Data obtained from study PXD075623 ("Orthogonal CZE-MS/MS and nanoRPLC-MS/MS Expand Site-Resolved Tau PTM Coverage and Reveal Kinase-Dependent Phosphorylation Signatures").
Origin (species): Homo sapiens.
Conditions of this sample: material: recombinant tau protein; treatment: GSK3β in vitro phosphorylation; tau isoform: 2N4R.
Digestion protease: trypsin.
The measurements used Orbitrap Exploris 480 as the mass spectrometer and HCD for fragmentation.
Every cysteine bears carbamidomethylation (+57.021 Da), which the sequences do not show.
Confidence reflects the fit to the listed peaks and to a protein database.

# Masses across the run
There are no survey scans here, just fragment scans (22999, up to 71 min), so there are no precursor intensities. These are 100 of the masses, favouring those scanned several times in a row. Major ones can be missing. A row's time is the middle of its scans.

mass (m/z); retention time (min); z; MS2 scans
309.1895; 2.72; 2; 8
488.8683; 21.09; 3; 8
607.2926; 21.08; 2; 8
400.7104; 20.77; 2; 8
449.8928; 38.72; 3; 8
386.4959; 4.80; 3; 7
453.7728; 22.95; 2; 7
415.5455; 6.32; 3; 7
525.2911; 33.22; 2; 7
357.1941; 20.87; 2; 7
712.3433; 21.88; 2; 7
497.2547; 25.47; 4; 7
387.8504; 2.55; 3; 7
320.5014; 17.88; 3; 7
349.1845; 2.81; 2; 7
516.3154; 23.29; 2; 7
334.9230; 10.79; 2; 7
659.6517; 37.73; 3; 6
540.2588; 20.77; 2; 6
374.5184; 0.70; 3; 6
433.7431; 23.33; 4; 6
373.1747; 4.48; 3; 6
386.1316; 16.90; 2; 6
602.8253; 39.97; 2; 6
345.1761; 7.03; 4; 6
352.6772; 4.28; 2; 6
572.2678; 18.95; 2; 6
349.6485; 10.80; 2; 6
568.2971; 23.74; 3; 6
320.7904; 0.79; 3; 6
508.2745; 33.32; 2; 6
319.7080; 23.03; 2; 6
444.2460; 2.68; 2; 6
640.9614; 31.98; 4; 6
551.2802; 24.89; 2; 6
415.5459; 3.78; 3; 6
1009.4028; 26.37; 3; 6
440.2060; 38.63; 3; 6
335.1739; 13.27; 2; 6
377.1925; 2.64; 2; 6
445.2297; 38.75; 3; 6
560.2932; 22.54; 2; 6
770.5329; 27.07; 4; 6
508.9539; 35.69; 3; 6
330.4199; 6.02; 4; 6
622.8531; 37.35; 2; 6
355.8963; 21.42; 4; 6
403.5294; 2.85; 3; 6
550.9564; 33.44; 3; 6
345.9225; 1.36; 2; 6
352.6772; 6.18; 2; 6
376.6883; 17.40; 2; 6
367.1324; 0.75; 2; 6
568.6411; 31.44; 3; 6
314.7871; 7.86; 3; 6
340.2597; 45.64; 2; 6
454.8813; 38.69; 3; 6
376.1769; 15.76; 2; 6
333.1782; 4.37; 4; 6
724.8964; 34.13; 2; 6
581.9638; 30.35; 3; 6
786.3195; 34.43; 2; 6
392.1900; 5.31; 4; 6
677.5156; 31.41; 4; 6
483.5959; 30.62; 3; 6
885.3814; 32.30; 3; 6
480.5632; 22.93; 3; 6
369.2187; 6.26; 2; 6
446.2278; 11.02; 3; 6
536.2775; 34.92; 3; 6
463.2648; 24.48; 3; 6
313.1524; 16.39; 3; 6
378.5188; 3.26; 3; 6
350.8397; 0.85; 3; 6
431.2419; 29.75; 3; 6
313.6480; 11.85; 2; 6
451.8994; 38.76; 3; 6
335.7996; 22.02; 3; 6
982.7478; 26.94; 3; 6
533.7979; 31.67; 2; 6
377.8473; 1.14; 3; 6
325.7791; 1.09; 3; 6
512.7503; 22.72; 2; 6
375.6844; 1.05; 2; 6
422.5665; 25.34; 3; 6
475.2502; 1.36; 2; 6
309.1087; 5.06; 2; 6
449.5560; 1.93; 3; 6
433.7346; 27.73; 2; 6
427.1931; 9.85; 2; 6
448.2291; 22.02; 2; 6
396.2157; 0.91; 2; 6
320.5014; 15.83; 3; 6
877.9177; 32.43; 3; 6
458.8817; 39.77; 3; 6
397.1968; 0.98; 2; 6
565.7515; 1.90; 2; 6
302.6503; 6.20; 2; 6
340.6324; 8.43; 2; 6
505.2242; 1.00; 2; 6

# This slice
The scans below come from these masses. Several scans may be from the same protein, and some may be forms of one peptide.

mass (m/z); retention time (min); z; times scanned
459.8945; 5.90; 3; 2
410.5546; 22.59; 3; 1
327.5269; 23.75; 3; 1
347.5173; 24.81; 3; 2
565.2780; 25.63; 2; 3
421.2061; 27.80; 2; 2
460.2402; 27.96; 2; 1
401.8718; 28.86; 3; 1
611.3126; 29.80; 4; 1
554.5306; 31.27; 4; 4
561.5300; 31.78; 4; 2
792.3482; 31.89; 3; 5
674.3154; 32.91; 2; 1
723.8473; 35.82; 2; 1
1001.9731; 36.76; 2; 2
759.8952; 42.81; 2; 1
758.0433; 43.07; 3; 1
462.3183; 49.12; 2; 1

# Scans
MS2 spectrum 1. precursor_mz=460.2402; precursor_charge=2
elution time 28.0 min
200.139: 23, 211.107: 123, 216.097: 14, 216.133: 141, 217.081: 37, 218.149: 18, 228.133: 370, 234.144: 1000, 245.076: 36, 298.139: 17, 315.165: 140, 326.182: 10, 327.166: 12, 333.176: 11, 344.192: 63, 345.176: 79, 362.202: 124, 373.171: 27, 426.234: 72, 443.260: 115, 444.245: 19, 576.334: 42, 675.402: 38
Shortlist:
  DEVSASLAK: 0.75
Fragment annotation:
y2: 218.149
y6: 576.334
y7: 675.402
b2: 245.076
y2-H2O: 200.139
a2: 217.081

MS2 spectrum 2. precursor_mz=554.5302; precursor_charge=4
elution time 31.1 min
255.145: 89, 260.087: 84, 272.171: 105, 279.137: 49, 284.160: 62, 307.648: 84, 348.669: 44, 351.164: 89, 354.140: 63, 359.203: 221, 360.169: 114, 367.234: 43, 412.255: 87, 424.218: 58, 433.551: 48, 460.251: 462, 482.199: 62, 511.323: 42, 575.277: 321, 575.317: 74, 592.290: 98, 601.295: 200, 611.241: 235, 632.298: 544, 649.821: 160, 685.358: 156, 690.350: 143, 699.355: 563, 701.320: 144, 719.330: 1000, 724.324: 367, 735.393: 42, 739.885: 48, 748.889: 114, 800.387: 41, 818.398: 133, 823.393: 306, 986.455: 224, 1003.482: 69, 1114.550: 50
Shortlist:
  TDHGAEIVYKSPVVSGDTSPR: 0.99
Fragment annotation:
y2: 272.171
y3: 359.203
y4: 460.251
y5: 575.277
y6: 632.298
y7: 719.330
y7 2+: 360.169
y8: 818.398
b3: 354.140
b5: 482.199
b6: 611.241
b7: 724.324
b8: 823.393
b9: 986.455
b10: 1114.550
b11 2+: 601.295
b12 2+: 649.821
b12 3+: 433.551
b13 2+: 699.355
b14 2+: 748.889
y2-NH3: 255.145
y5-H2O 2+: 279.137
y6-H2O 2+: 307.648
y7-H2O: 701.320
y7-H2O 2+: 351.164
y8-H2O: 800.387
b11-H2O 2+: 592.290
b13-H2O 2+: 690.350
b14-H2O 2+: 739.885
int SGD: 260.087
int SPV: 284.160
int KSPV: 412.255

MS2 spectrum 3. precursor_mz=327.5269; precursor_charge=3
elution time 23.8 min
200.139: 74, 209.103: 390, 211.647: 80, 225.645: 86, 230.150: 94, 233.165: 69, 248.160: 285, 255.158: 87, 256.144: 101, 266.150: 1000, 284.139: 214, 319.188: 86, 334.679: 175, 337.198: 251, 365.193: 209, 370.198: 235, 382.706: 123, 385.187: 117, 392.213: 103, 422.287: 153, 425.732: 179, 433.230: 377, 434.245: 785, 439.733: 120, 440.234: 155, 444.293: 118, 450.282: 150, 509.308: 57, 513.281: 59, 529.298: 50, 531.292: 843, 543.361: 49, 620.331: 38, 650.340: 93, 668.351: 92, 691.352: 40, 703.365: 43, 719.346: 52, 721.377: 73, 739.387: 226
Shortlist:
  IKAHPWTK: 0.99
Fragment annotation:
y2: 248.160
y4: 531.292
y4 2+: 266.150
y5: 668.351
y5 2+: 334.679
y6: 739.387
y6 2+: 370.198
b4: 450.282
b4 2+: 225.645
y2-H2O: 230.150
y4-H2O: 513.281
y5-H2O: 650.340
y6-H2O: 721.377
y7-NH3 2+: 425.732
a4: 422.287
int KA: 200.139
int AH: 209.103
int PW-CO: 256.144
int PW: 284.139
int KAH: 337.198
int PWT: 385.187

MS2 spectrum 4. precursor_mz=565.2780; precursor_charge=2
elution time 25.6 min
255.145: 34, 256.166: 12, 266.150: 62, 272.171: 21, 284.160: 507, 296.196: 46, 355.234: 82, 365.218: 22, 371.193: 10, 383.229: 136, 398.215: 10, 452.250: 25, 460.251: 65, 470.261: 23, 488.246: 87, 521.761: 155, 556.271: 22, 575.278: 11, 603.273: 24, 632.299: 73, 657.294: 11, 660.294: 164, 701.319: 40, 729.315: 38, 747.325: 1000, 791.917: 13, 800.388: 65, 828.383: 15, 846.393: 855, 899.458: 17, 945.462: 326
Shortlist:
  SPVVSGDT[+27.9949]SPR: 0.45
  SPVVSGDTS[+27.9949]PR: 0.40
Fragment annotation (first sequence):
y2: 272.171
y4: 488.246
y5: 603.273
y6: 660.294
y7: 747.325
y8: 846.393
y9: 945.462
y10 2+: 521.761
b3: 284.160
b4: 383.229
b5: 470.261
y2-NH3: 255.145
y7-H2O: 729.315
y8-H2O: 828.383
b3-H2O: 266.150
b4-H2O: 365.218
b5-H2O: 452.250
a3: 256.166
a4: 355.234
precursor-H2O 2+: 556.271
int PVV: 296.196

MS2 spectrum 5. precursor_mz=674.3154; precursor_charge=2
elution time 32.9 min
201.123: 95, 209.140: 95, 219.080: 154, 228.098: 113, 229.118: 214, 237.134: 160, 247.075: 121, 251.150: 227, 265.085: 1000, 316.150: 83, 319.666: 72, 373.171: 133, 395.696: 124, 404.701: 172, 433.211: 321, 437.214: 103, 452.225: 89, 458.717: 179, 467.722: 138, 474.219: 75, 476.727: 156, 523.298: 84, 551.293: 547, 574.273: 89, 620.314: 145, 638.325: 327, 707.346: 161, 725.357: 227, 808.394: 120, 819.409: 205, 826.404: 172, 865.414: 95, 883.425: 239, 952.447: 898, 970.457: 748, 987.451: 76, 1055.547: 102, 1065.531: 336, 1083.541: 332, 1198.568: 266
Shortlist:
  HLSNVSSTGSIDM: 0.99
Fragment annotation:
y2: 265.085
b2: 251.150
b4: 452.225
b5: 551.293
b6: 638.325
b6 2+: 319.666
b7: 725.357
b8: 826.404
b9: 883.425
b10: 970.457
b11: 1083.541
b12: 1198.568
y2-H2O: 247.075
b6-H2O: 620.314
b7-H2O: 707.346
b8-H2O: 808.394
b8-H2O 2+: 404.701
b9-H2O: 865.414
b9-H2O 2+: 433.211
b10-H2O: 952.447
b10-H2O 2+: 476.727
b11-H2O: 1065.531
a5: 523.298
a11: 1055.547
int LS: 201.123
int ID: 229.118
int SID: 316.150
int GSID: 373.171

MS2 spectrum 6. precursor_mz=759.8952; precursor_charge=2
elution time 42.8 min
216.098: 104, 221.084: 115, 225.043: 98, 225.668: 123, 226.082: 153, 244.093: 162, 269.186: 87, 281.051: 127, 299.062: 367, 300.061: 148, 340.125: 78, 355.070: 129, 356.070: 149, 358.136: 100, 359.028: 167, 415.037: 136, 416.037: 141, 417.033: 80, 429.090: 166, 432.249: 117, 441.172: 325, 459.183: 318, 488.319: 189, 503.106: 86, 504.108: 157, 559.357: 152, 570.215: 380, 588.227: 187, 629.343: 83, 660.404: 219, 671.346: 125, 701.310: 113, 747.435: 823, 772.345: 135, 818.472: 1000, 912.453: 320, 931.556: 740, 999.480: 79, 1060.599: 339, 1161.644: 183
Shortlist:
  [+27.9949]-SQNTELASTASLLR: 0.70
  S[+27.9949]QNTELASTASLLR: 0.15
Fragment annotation (first sequence):
y4: 488.319
y5: 559.357
y6: 660.404
y7: 747.435
y8: 818.472
y9: 931.556
y10: 1060.599
y11: 1161.644
b2: 244.093
b3: 358.136
b4: 459.183
b5: 588.227
b6: 701.310
b7: 772.345
y12-H2O 2+: 629.343
b2-H2O: 226.082
b3-H2O: 340.125
b4-H2O: 441.172
b5-H2O: 570.215
a2: 216.098

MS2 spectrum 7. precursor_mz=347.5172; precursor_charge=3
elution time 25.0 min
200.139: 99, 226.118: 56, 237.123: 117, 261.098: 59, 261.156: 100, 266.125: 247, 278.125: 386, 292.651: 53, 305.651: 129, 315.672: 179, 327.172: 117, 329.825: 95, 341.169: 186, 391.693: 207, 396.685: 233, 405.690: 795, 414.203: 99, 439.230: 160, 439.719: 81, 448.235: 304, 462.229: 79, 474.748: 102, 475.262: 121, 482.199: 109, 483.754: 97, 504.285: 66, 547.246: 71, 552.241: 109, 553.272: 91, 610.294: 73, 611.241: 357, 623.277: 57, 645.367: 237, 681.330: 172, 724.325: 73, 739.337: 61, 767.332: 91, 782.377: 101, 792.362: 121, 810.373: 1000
Shortlist:
  AKTDHGAEIV: 0.99
Fragment annotation:
b2: 200.139
b5: 553.272
b6: 610.294
b6 2+: 305.651
b7: 681.330
b7 2+: 341.169
b8: 810.373
b8 2+: 405.690
b9 2+: 462.229
b8-H2O: 792.362
b8-H2O 2+: 396.685
a8: 782.377
int HGA: 266.125

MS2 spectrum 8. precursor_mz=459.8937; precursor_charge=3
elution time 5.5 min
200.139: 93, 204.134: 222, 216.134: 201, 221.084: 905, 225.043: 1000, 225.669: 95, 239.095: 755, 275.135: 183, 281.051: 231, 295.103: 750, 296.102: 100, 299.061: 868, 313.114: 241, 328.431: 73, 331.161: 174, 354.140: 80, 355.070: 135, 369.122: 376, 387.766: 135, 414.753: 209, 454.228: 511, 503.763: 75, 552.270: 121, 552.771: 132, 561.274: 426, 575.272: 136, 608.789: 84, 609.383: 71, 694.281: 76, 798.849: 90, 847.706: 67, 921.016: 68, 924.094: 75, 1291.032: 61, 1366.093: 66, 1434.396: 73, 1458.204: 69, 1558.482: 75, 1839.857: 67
Shortlist: unknown

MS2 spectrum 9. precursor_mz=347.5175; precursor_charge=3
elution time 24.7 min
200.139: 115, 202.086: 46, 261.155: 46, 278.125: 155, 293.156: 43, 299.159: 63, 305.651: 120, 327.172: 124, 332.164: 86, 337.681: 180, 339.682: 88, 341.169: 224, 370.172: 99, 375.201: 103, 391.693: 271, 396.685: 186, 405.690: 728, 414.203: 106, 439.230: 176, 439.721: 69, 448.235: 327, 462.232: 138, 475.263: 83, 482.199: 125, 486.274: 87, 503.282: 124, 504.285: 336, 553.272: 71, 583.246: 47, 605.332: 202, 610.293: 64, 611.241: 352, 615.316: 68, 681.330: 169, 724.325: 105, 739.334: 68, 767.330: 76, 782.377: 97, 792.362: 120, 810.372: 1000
Same precursor as scan 7 and at about the same time. The peaks in common include scan 7's b5, b6, b6 2+, b7, b7 2+, b8, b8 2+ and b9 2+.
Shortlist:
  AKTDHGAEIV: 0.99
Fragment annotation:
b2: 200.139
b5: 553.272
b6: 610.293
b6 2+: 305.651
b7: 681.330
b7 2+: 341.169
b8: 810.372
b8 2+: 405.690
b9 2+: 462.232
b7-H2O 2+: 332.164
b8-H2O: 792.362
b8-H2O 2+: 396.685
a8: 782.377

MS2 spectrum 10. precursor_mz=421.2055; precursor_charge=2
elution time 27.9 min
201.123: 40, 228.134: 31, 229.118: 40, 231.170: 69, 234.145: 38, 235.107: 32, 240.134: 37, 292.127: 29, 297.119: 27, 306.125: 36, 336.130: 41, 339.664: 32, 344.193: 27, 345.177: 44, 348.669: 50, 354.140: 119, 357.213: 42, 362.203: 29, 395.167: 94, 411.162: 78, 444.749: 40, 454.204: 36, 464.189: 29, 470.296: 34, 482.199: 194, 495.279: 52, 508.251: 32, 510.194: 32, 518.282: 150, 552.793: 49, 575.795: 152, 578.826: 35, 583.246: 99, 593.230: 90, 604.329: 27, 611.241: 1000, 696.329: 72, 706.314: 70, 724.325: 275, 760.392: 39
Compared with scan 7, the neutral mass is about 199.13 Da lighter. Moved by the same mass, divided by the ion's charge: that scan's b5 to 354.140 (b3 here), b6 to 411.162 (b4 here), b7 to 482.199 (b5 here), b8 to 611.241 (b6 here), b8 2+ to 306.125 (b6 2+ here).
Shortlist:
  TDHGAEIV: 0.98
Fragment annotation:
y2: 231.170
b3: 354.140
b4: 411.162
b5: 482.199
b6: 611.241
b6 2+: 306.125
b7: 724.325
b3-H2O: 336.130
b5-H2O: 464.189
b6-H2O: 593.230
b6-H2O 2+: 297.119
b7-H2O: 706.314
a5: 454.204
a6: 583.246
a7: 696.329
int HGAE: 395.167

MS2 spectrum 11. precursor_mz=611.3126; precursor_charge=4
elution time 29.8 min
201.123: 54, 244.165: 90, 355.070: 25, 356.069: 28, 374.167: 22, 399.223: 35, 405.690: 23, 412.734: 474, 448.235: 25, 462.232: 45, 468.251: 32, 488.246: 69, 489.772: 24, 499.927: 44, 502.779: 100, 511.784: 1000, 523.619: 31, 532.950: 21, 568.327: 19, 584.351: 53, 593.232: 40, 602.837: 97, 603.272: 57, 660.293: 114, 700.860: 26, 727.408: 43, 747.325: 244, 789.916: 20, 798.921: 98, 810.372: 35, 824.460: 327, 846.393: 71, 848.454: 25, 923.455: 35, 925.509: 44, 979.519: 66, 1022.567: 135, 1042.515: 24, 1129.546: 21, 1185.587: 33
Shortlist:
  AKTDHGAEIVYKSPVVSGDT[+27.9949]SPR: 0.45
  AKTDHGAEIVYKSPVVSGDTS[+27.9949]PR: 0.40
Fragment annotation (first sequence):
y4: 488.246
y5: 603.272
y6: 660.293
y7: 747.325
y7 2+: 374.167
y8: 846.393
y10: 1042.515
y11: 1129.546
b8: 810.372
b8 2+: 405.690
b9: 923.455
b9 2+: 462.232
b11: 1185.587
b13 2+: 700.860
b14 3+: 499.927
b15 2+: 798.921
b15 3+: 532.950
b16 2+: 848.454
b15-H2O 2+: 789.916

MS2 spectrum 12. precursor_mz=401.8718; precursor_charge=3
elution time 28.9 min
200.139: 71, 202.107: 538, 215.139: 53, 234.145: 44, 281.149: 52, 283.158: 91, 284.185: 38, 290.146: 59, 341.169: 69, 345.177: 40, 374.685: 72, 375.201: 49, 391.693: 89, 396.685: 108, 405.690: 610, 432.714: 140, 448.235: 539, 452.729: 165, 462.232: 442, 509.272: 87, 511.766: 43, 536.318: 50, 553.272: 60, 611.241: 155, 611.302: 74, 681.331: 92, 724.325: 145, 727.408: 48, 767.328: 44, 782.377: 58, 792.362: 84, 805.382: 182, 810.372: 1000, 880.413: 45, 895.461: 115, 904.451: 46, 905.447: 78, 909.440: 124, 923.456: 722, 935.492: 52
Compared with scan 9, the neutral mass is about 163.06 Da heavier. Shared peaks include scan 9's b2, b5, b7, b7 2+, b8, b8 2+ and b9 2+.
Shortlist:
  AKTDHGAEIVY: 0.99
Fragment annotation:
y2: 281.149
b2: 200.139
b5: 553.272
b7: 681.331
b7 2+: 341.169
b8: 810.372
b8 2+: 405.690
b9: 923.456
b9 2+: 462.232
b10 2+: 511.766
b8-H2O: 792.362
b8-H2O 2+: 396.685
b9-H2O: 905.447
a8: 782.377
a9: 895.461
int KTD: 345.177

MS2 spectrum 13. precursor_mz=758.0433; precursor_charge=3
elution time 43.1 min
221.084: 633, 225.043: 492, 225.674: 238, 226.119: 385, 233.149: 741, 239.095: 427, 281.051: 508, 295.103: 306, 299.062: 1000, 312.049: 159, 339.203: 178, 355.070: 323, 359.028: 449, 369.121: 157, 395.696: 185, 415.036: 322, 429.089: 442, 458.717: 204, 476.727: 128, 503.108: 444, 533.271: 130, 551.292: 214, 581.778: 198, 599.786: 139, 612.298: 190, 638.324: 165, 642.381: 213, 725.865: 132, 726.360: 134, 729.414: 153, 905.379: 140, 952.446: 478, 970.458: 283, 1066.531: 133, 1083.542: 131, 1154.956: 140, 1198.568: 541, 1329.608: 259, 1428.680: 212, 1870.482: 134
Relative to scan 5, the neutral mass is about 924.49 Da heavier. The peaks in common include that scan's b5, b6, b10, b11 and b12.
Shortlist:
  HLSNVSSTGSIDMVDSPQLATL: 0.90
Fragment annotation:
y2: 233.149
y6: 642.381
y7: 729.414
b5: 551.292
b6: 638.324
b10: 970.458
b11: 1083.542
b12: 1198.568
b12 2+: 599.786
b13: 1329.608
b14: 1428.680
b10-H2O: 952.446
b10-H2O 2+: 476.727
b11-H2O 2+: 533.271
int PQL: 339.203

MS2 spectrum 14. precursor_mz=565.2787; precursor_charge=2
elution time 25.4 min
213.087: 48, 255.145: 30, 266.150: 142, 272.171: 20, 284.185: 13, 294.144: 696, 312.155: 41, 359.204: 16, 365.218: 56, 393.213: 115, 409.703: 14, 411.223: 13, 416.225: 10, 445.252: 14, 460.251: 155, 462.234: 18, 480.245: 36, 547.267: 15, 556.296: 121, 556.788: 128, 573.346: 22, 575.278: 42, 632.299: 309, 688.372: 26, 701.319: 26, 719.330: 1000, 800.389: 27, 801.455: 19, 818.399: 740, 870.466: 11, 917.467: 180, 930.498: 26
Relative to scan 2, the neutral mass is about 1085.55 Da lighter. Shared peaks include that scan's y2, y3, y4, y5, y6, y7 and y8.
Shortlist:
  S[+27.9949]PVVSGDTSPR: 0.75
  [+27.9949]-SPVVSGDTSPR: 0.10
Fragment annotation (first sequence):
y2: 272.171
y3: 359.204
y4: 460.251
y5: 575.278
y6: 632.299
y7: 719.330
y8: 818.399
y8 2+: 409.703
y9: 917.467
b2: 213.087
b3: 312.155
b4: 411.223
y2-NH3: 255.145
y7-H2O: 701.319
y8-H2O: 800.389
b3-H2O: 294.144
b4-H2O: 393.213
b5-H2O: 480.245

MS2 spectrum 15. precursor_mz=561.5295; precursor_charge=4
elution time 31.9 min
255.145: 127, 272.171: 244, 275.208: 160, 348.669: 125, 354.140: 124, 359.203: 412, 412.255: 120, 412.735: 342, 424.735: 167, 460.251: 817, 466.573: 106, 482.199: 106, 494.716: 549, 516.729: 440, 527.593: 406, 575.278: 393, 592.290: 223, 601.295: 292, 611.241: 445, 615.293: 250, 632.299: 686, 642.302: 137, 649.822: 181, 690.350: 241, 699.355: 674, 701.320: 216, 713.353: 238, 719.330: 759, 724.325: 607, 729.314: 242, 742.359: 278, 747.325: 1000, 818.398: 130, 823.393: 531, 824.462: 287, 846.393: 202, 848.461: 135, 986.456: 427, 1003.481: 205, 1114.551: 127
Compared with scan 2, this peptide measures about 28.00 Da heavier. Shared peaks include that scan's b11 2+, b12 2+, b13 2+, y2, y3, y4, y5 and y6. Shifted by that mass: scan 2's y7 to 747.325, y8 to 846.393.
Shortlist:
  TDHGAEIVYKSPVVS[+27.9949]GDTSPR: 0.75
  TDHGAEIVYKS[+27.9949]PVVSGDTSPR: 0.05
Fragment annotation (first sequence):
y2: 272.171
y3: 359.203
y4: 460.251
y5: 575.278
y6: 632.299
y7: 747.325
y8: 846.393
b3: 354.140
b5: 482.199
b6: 611.241
b7: 724.325
b8: 823.393
b9: 986.456
b10: 1114.551
b11 2+: 601.295
b12 2+: 649.822
b13 2+: 699.355
b13 3+: 466.573
y2-NH3: 255.145
y7-H2O: 729.314
b11-H2O 2+: 592.290
b13-H2O 2+: 690.350
int KSPV: 412.255

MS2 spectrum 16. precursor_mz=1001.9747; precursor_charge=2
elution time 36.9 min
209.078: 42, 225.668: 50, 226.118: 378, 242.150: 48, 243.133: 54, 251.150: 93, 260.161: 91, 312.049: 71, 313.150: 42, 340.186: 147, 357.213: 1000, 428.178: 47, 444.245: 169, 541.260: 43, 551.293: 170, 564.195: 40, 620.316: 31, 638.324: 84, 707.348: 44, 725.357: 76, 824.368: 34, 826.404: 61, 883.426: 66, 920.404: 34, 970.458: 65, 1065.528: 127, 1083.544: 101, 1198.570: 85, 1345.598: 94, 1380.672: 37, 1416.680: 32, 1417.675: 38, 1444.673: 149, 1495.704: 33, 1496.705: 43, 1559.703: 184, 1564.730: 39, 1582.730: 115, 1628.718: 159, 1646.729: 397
Relative to scan 13, this peptide measures about 269.17 Da lighter. Recurring here: that scan's b5, b6, b10, b11 and b12.
Shortlist:
  HLSNVSSTGSIDM[+15.9949]VDSPQL: 0.99
Fragment annotation:
y2: 260.161
y3: 357.213
y4: 444.245
y8: 920.404
b2: 251.150
b5: 551.293
b6: 638.324
b7: 725.357
b8: 826.404
b9: 883.426
b10: 970.458
b11: 1083.544
b12: 1198.570
b13: 1345.598
b14: 1444.673
b15: 1559.703
b16: 1646.729
y2-H2O: 242.150
y2-NH3: 243.133
y3-NH3: 340.186
y5-H2O: 541.260
b6-H2O: 620.316
b7-H2O: 707.348
b11-H2O: 1065.528
b14-CH4SO: 1380.672
b15-CH4SO: 1495.704
b16-CH4SO: 1582.730
b16-H2O: 1628.718
a14: 1416.680
int PQ: 226.118
int SPQ: 313.150
int DSPQ: 428.178
a14 M+1: 1417.675
b15-CH4SO M+1: 1496.705

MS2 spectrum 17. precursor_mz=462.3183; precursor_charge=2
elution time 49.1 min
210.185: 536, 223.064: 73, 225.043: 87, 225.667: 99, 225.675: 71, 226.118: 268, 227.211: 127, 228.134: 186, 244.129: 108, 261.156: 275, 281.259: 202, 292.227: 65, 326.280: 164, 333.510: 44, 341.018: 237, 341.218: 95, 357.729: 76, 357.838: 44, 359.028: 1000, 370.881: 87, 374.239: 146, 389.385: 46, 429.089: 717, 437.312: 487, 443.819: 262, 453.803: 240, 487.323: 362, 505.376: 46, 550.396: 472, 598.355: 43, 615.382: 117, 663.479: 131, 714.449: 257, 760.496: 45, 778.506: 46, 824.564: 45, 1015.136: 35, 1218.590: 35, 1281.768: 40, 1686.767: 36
Shortlist:
  ILLPIVQK: 0.65
Fragment annotation:
y3: 374.239
y4: 487.323
b4: 437.312
b5: 550.396
b7-NH3: 760.496
precursor-NH3 2+: 453.803
int IVQ: 341.218

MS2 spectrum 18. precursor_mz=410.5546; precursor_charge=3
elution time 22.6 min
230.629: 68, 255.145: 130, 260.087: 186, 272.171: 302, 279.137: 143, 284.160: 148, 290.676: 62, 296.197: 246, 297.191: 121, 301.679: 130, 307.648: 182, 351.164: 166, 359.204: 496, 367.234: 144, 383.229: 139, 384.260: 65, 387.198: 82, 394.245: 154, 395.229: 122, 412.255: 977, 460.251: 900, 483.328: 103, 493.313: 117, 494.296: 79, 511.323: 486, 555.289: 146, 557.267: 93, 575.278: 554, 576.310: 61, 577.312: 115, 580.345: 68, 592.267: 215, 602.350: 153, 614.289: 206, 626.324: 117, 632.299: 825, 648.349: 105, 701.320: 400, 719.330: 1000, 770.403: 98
Compared with scan 2, this peptide measures about 985.45 Da lighter. Recurring here: that scan's y2, y3, y4, y5, y6 and y7.
Shortlist:
  KSPVVSGDTSPR: 0.99
Fragment annotation:
y2: 272.171
y3: 359.204
y4: 460.251
y4 2+: 230.629
y5: 575.278
y6: 632.299
y7: 719.330
b4: 412.255
b5: 511.323
b8: 770.403
y2-NH3: 255.145
y5-H2O: 557.267
y5-H2O 2+: 279.137
y6-H2O: 614.289
y6-H2O 2+: 307.648
y7-H2O: 701.320
y7-H2O 2+: 351.164
b4-H2O: 394.245
b4-NH3: 395.229
b5-H2O: 493.313
b5-NH3: 494.296
b6-H2O: 580.345
b6-H2O 2+: 290.676
a4: 384.260
a5: 483.328
int SGD: 260.087
int SPV: 284.160
int PVV: 296.197
int SPVV: 383.229

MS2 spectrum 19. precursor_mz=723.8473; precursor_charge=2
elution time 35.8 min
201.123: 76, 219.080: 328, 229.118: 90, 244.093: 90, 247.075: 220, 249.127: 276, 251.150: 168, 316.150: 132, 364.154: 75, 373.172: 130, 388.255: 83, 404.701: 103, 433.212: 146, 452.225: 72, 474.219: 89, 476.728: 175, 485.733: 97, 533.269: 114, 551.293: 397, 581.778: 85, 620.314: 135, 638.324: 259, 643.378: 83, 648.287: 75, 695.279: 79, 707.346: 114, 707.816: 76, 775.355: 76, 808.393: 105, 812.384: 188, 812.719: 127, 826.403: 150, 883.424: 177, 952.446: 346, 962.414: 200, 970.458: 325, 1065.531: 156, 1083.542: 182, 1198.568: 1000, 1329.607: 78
Relative to scan 5, the neutral mass is about 99.06 Da heavier. Recurring here: scan 5's b4, b5, b6, b8, b9, b10, b11 and b12. Shifted by that mass: that scan's y2 to 364.154 (y3 here).
Shortlist:
  HLSNVSSTGSIDMV: 0.99
Fragment annotation:
y2: 249.127
y3: 364.154
b2: 251.150
b4: 452.225
b5: 551.293
b6: 638.324
b8: 826.403
b9: 883.424
b10: 970.458
b10 2+: 485.733
b11: 1083.542
b12: 1198.568
b13: 1329.607
b6-H2O: 620.314
b7-H2O: 707.346
b8-H2O: 808.393
b8-H2O 2+: 404.701
b9-H2O 2+: 433.212
b10-H2O: 952.446
b10-H2O 2+: 476.728
b11-H2O: 1065.531
b11-H2O 2+: 533.269
int LS: 201.123
int DM-CO: 219.080
int ID: 229.118
int DM: 247.075
int SID: 316.150
int GSID: 373.172

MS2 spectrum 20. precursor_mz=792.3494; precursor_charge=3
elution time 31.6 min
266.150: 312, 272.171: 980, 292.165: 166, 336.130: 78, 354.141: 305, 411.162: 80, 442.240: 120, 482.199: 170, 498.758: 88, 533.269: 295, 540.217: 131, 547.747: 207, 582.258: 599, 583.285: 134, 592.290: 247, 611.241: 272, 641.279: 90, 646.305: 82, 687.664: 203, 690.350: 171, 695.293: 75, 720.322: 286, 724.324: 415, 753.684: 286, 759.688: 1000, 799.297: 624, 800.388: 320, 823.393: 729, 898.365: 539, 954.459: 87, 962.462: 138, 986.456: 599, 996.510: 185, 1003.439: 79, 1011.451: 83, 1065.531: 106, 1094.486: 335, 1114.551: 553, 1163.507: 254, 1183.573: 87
Relative to scan 2, this peptide measures about 159.93 Da heavier. The peaks in common include that scan's b3, b5, b6, b7, b8, b9, b10 and y2.
Shortlist:
  TDHGAEIVYKS[+79.9663]PVVSGDTS[+79.9663]PR: 0.90
  TDHGAEIVYKS[+79.9663]PVVSGDT[+79.9663]SPR: 0.05
Fragment annotation (first sequence):
y2: 272.171
y4: 540.217
y7: 799.297
y8: 898.365
y10: 1094.486
y10 2+: 547.747
y12 2+: 695.293
y18 2+: 1011.451
y19 3+: 720.322
b3: 354.141
b4: 411.162
b5: 482.199
b6: 611.241
b7: 724.324
b8: 823.393
b9: 986.456
b10: 1114.551
b11 2+: 641.279
y4-H3PO4: 442.240
y8-H3PO4: 800.388
y10-H3PO4: 996.510
y10-H3PO4 2+: 498.758
y11-H3PO4: 1163.507
y11-H3PO4 2+: 582.258
y12-H3PO4 2+: 646.305
y18-H3PO4 2+: 962.462
b3-H2O: 336.130
b11-H3PO4: 1183.573
b11-H3PO4 2+: 592.290
b13-H3PO4 2+: 690.350
b19-H3PO4 2+: 1003.439
precursor-H3PO4 3+: 759.688
int YK: 292.165

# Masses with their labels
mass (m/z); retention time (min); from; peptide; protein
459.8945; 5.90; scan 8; unassigned; -
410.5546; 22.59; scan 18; KSPVVSGDTSPR; MAPT
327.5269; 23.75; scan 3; IKAHPWTK; GSK3B (or a close relative)
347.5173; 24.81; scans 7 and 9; AKTDHGAEIV; MAPT
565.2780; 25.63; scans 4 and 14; S[+27.9949]PVVSGDTSPR (site uncertain); MAPT
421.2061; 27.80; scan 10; TDHGAEIV; MAPT
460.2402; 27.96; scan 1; DEVSASLAK (uncertain); MAPT, if the peptide is right
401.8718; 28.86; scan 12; AKTDHGAEIVY; MAPT
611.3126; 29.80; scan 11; AKTDHGAEIVYKSPVVSGDT[+27.9949]SPR (site uncertain); MAPT
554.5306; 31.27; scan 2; TDHGAEIVYKSPVVSGDTSPR; MAPT
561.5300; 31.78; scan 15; TDHGAEIVYKSPVVS[+27.9949]GDTSPR (site uncertain); MAPT
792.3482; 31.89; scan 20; TDHGAEIVYKS[+79.9663]PVVSGDTS[+79.9663]PR (site uncertain); MAPT
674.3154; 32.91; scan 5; HLSNVSSTGSIDM; MAPT
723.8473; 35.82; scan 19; HLSNVSSTGSIDMV; MAPT
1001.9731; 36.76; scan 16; HLSNVSSTGSIDM[+15.9949]VDSPQL; MAPT
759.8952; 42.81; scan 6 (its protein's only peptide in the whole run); [+27.9949]-SQNTELASTASLLR (site uncertain); JUND (rests on one peptide)
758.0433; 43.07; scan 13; HLSNVSSTGSIDMVDSPQLATL; MAPT
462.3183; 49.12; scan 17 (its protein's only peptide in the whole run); ILLPIVQK (uncertain); ZRANB3, if the peptide is right (rests on one peptide)

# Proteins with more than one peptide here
- Scans 2, 4, 5, 7, 9, 10, 11, 12, 13, 14, 15, 16, 18, 19 and 20: 11 peptides of Microtubule-associated protein tau (MAPT, P10636). These scans cover residues 701-745 of its 758 residues. Scan 1 may belong here too.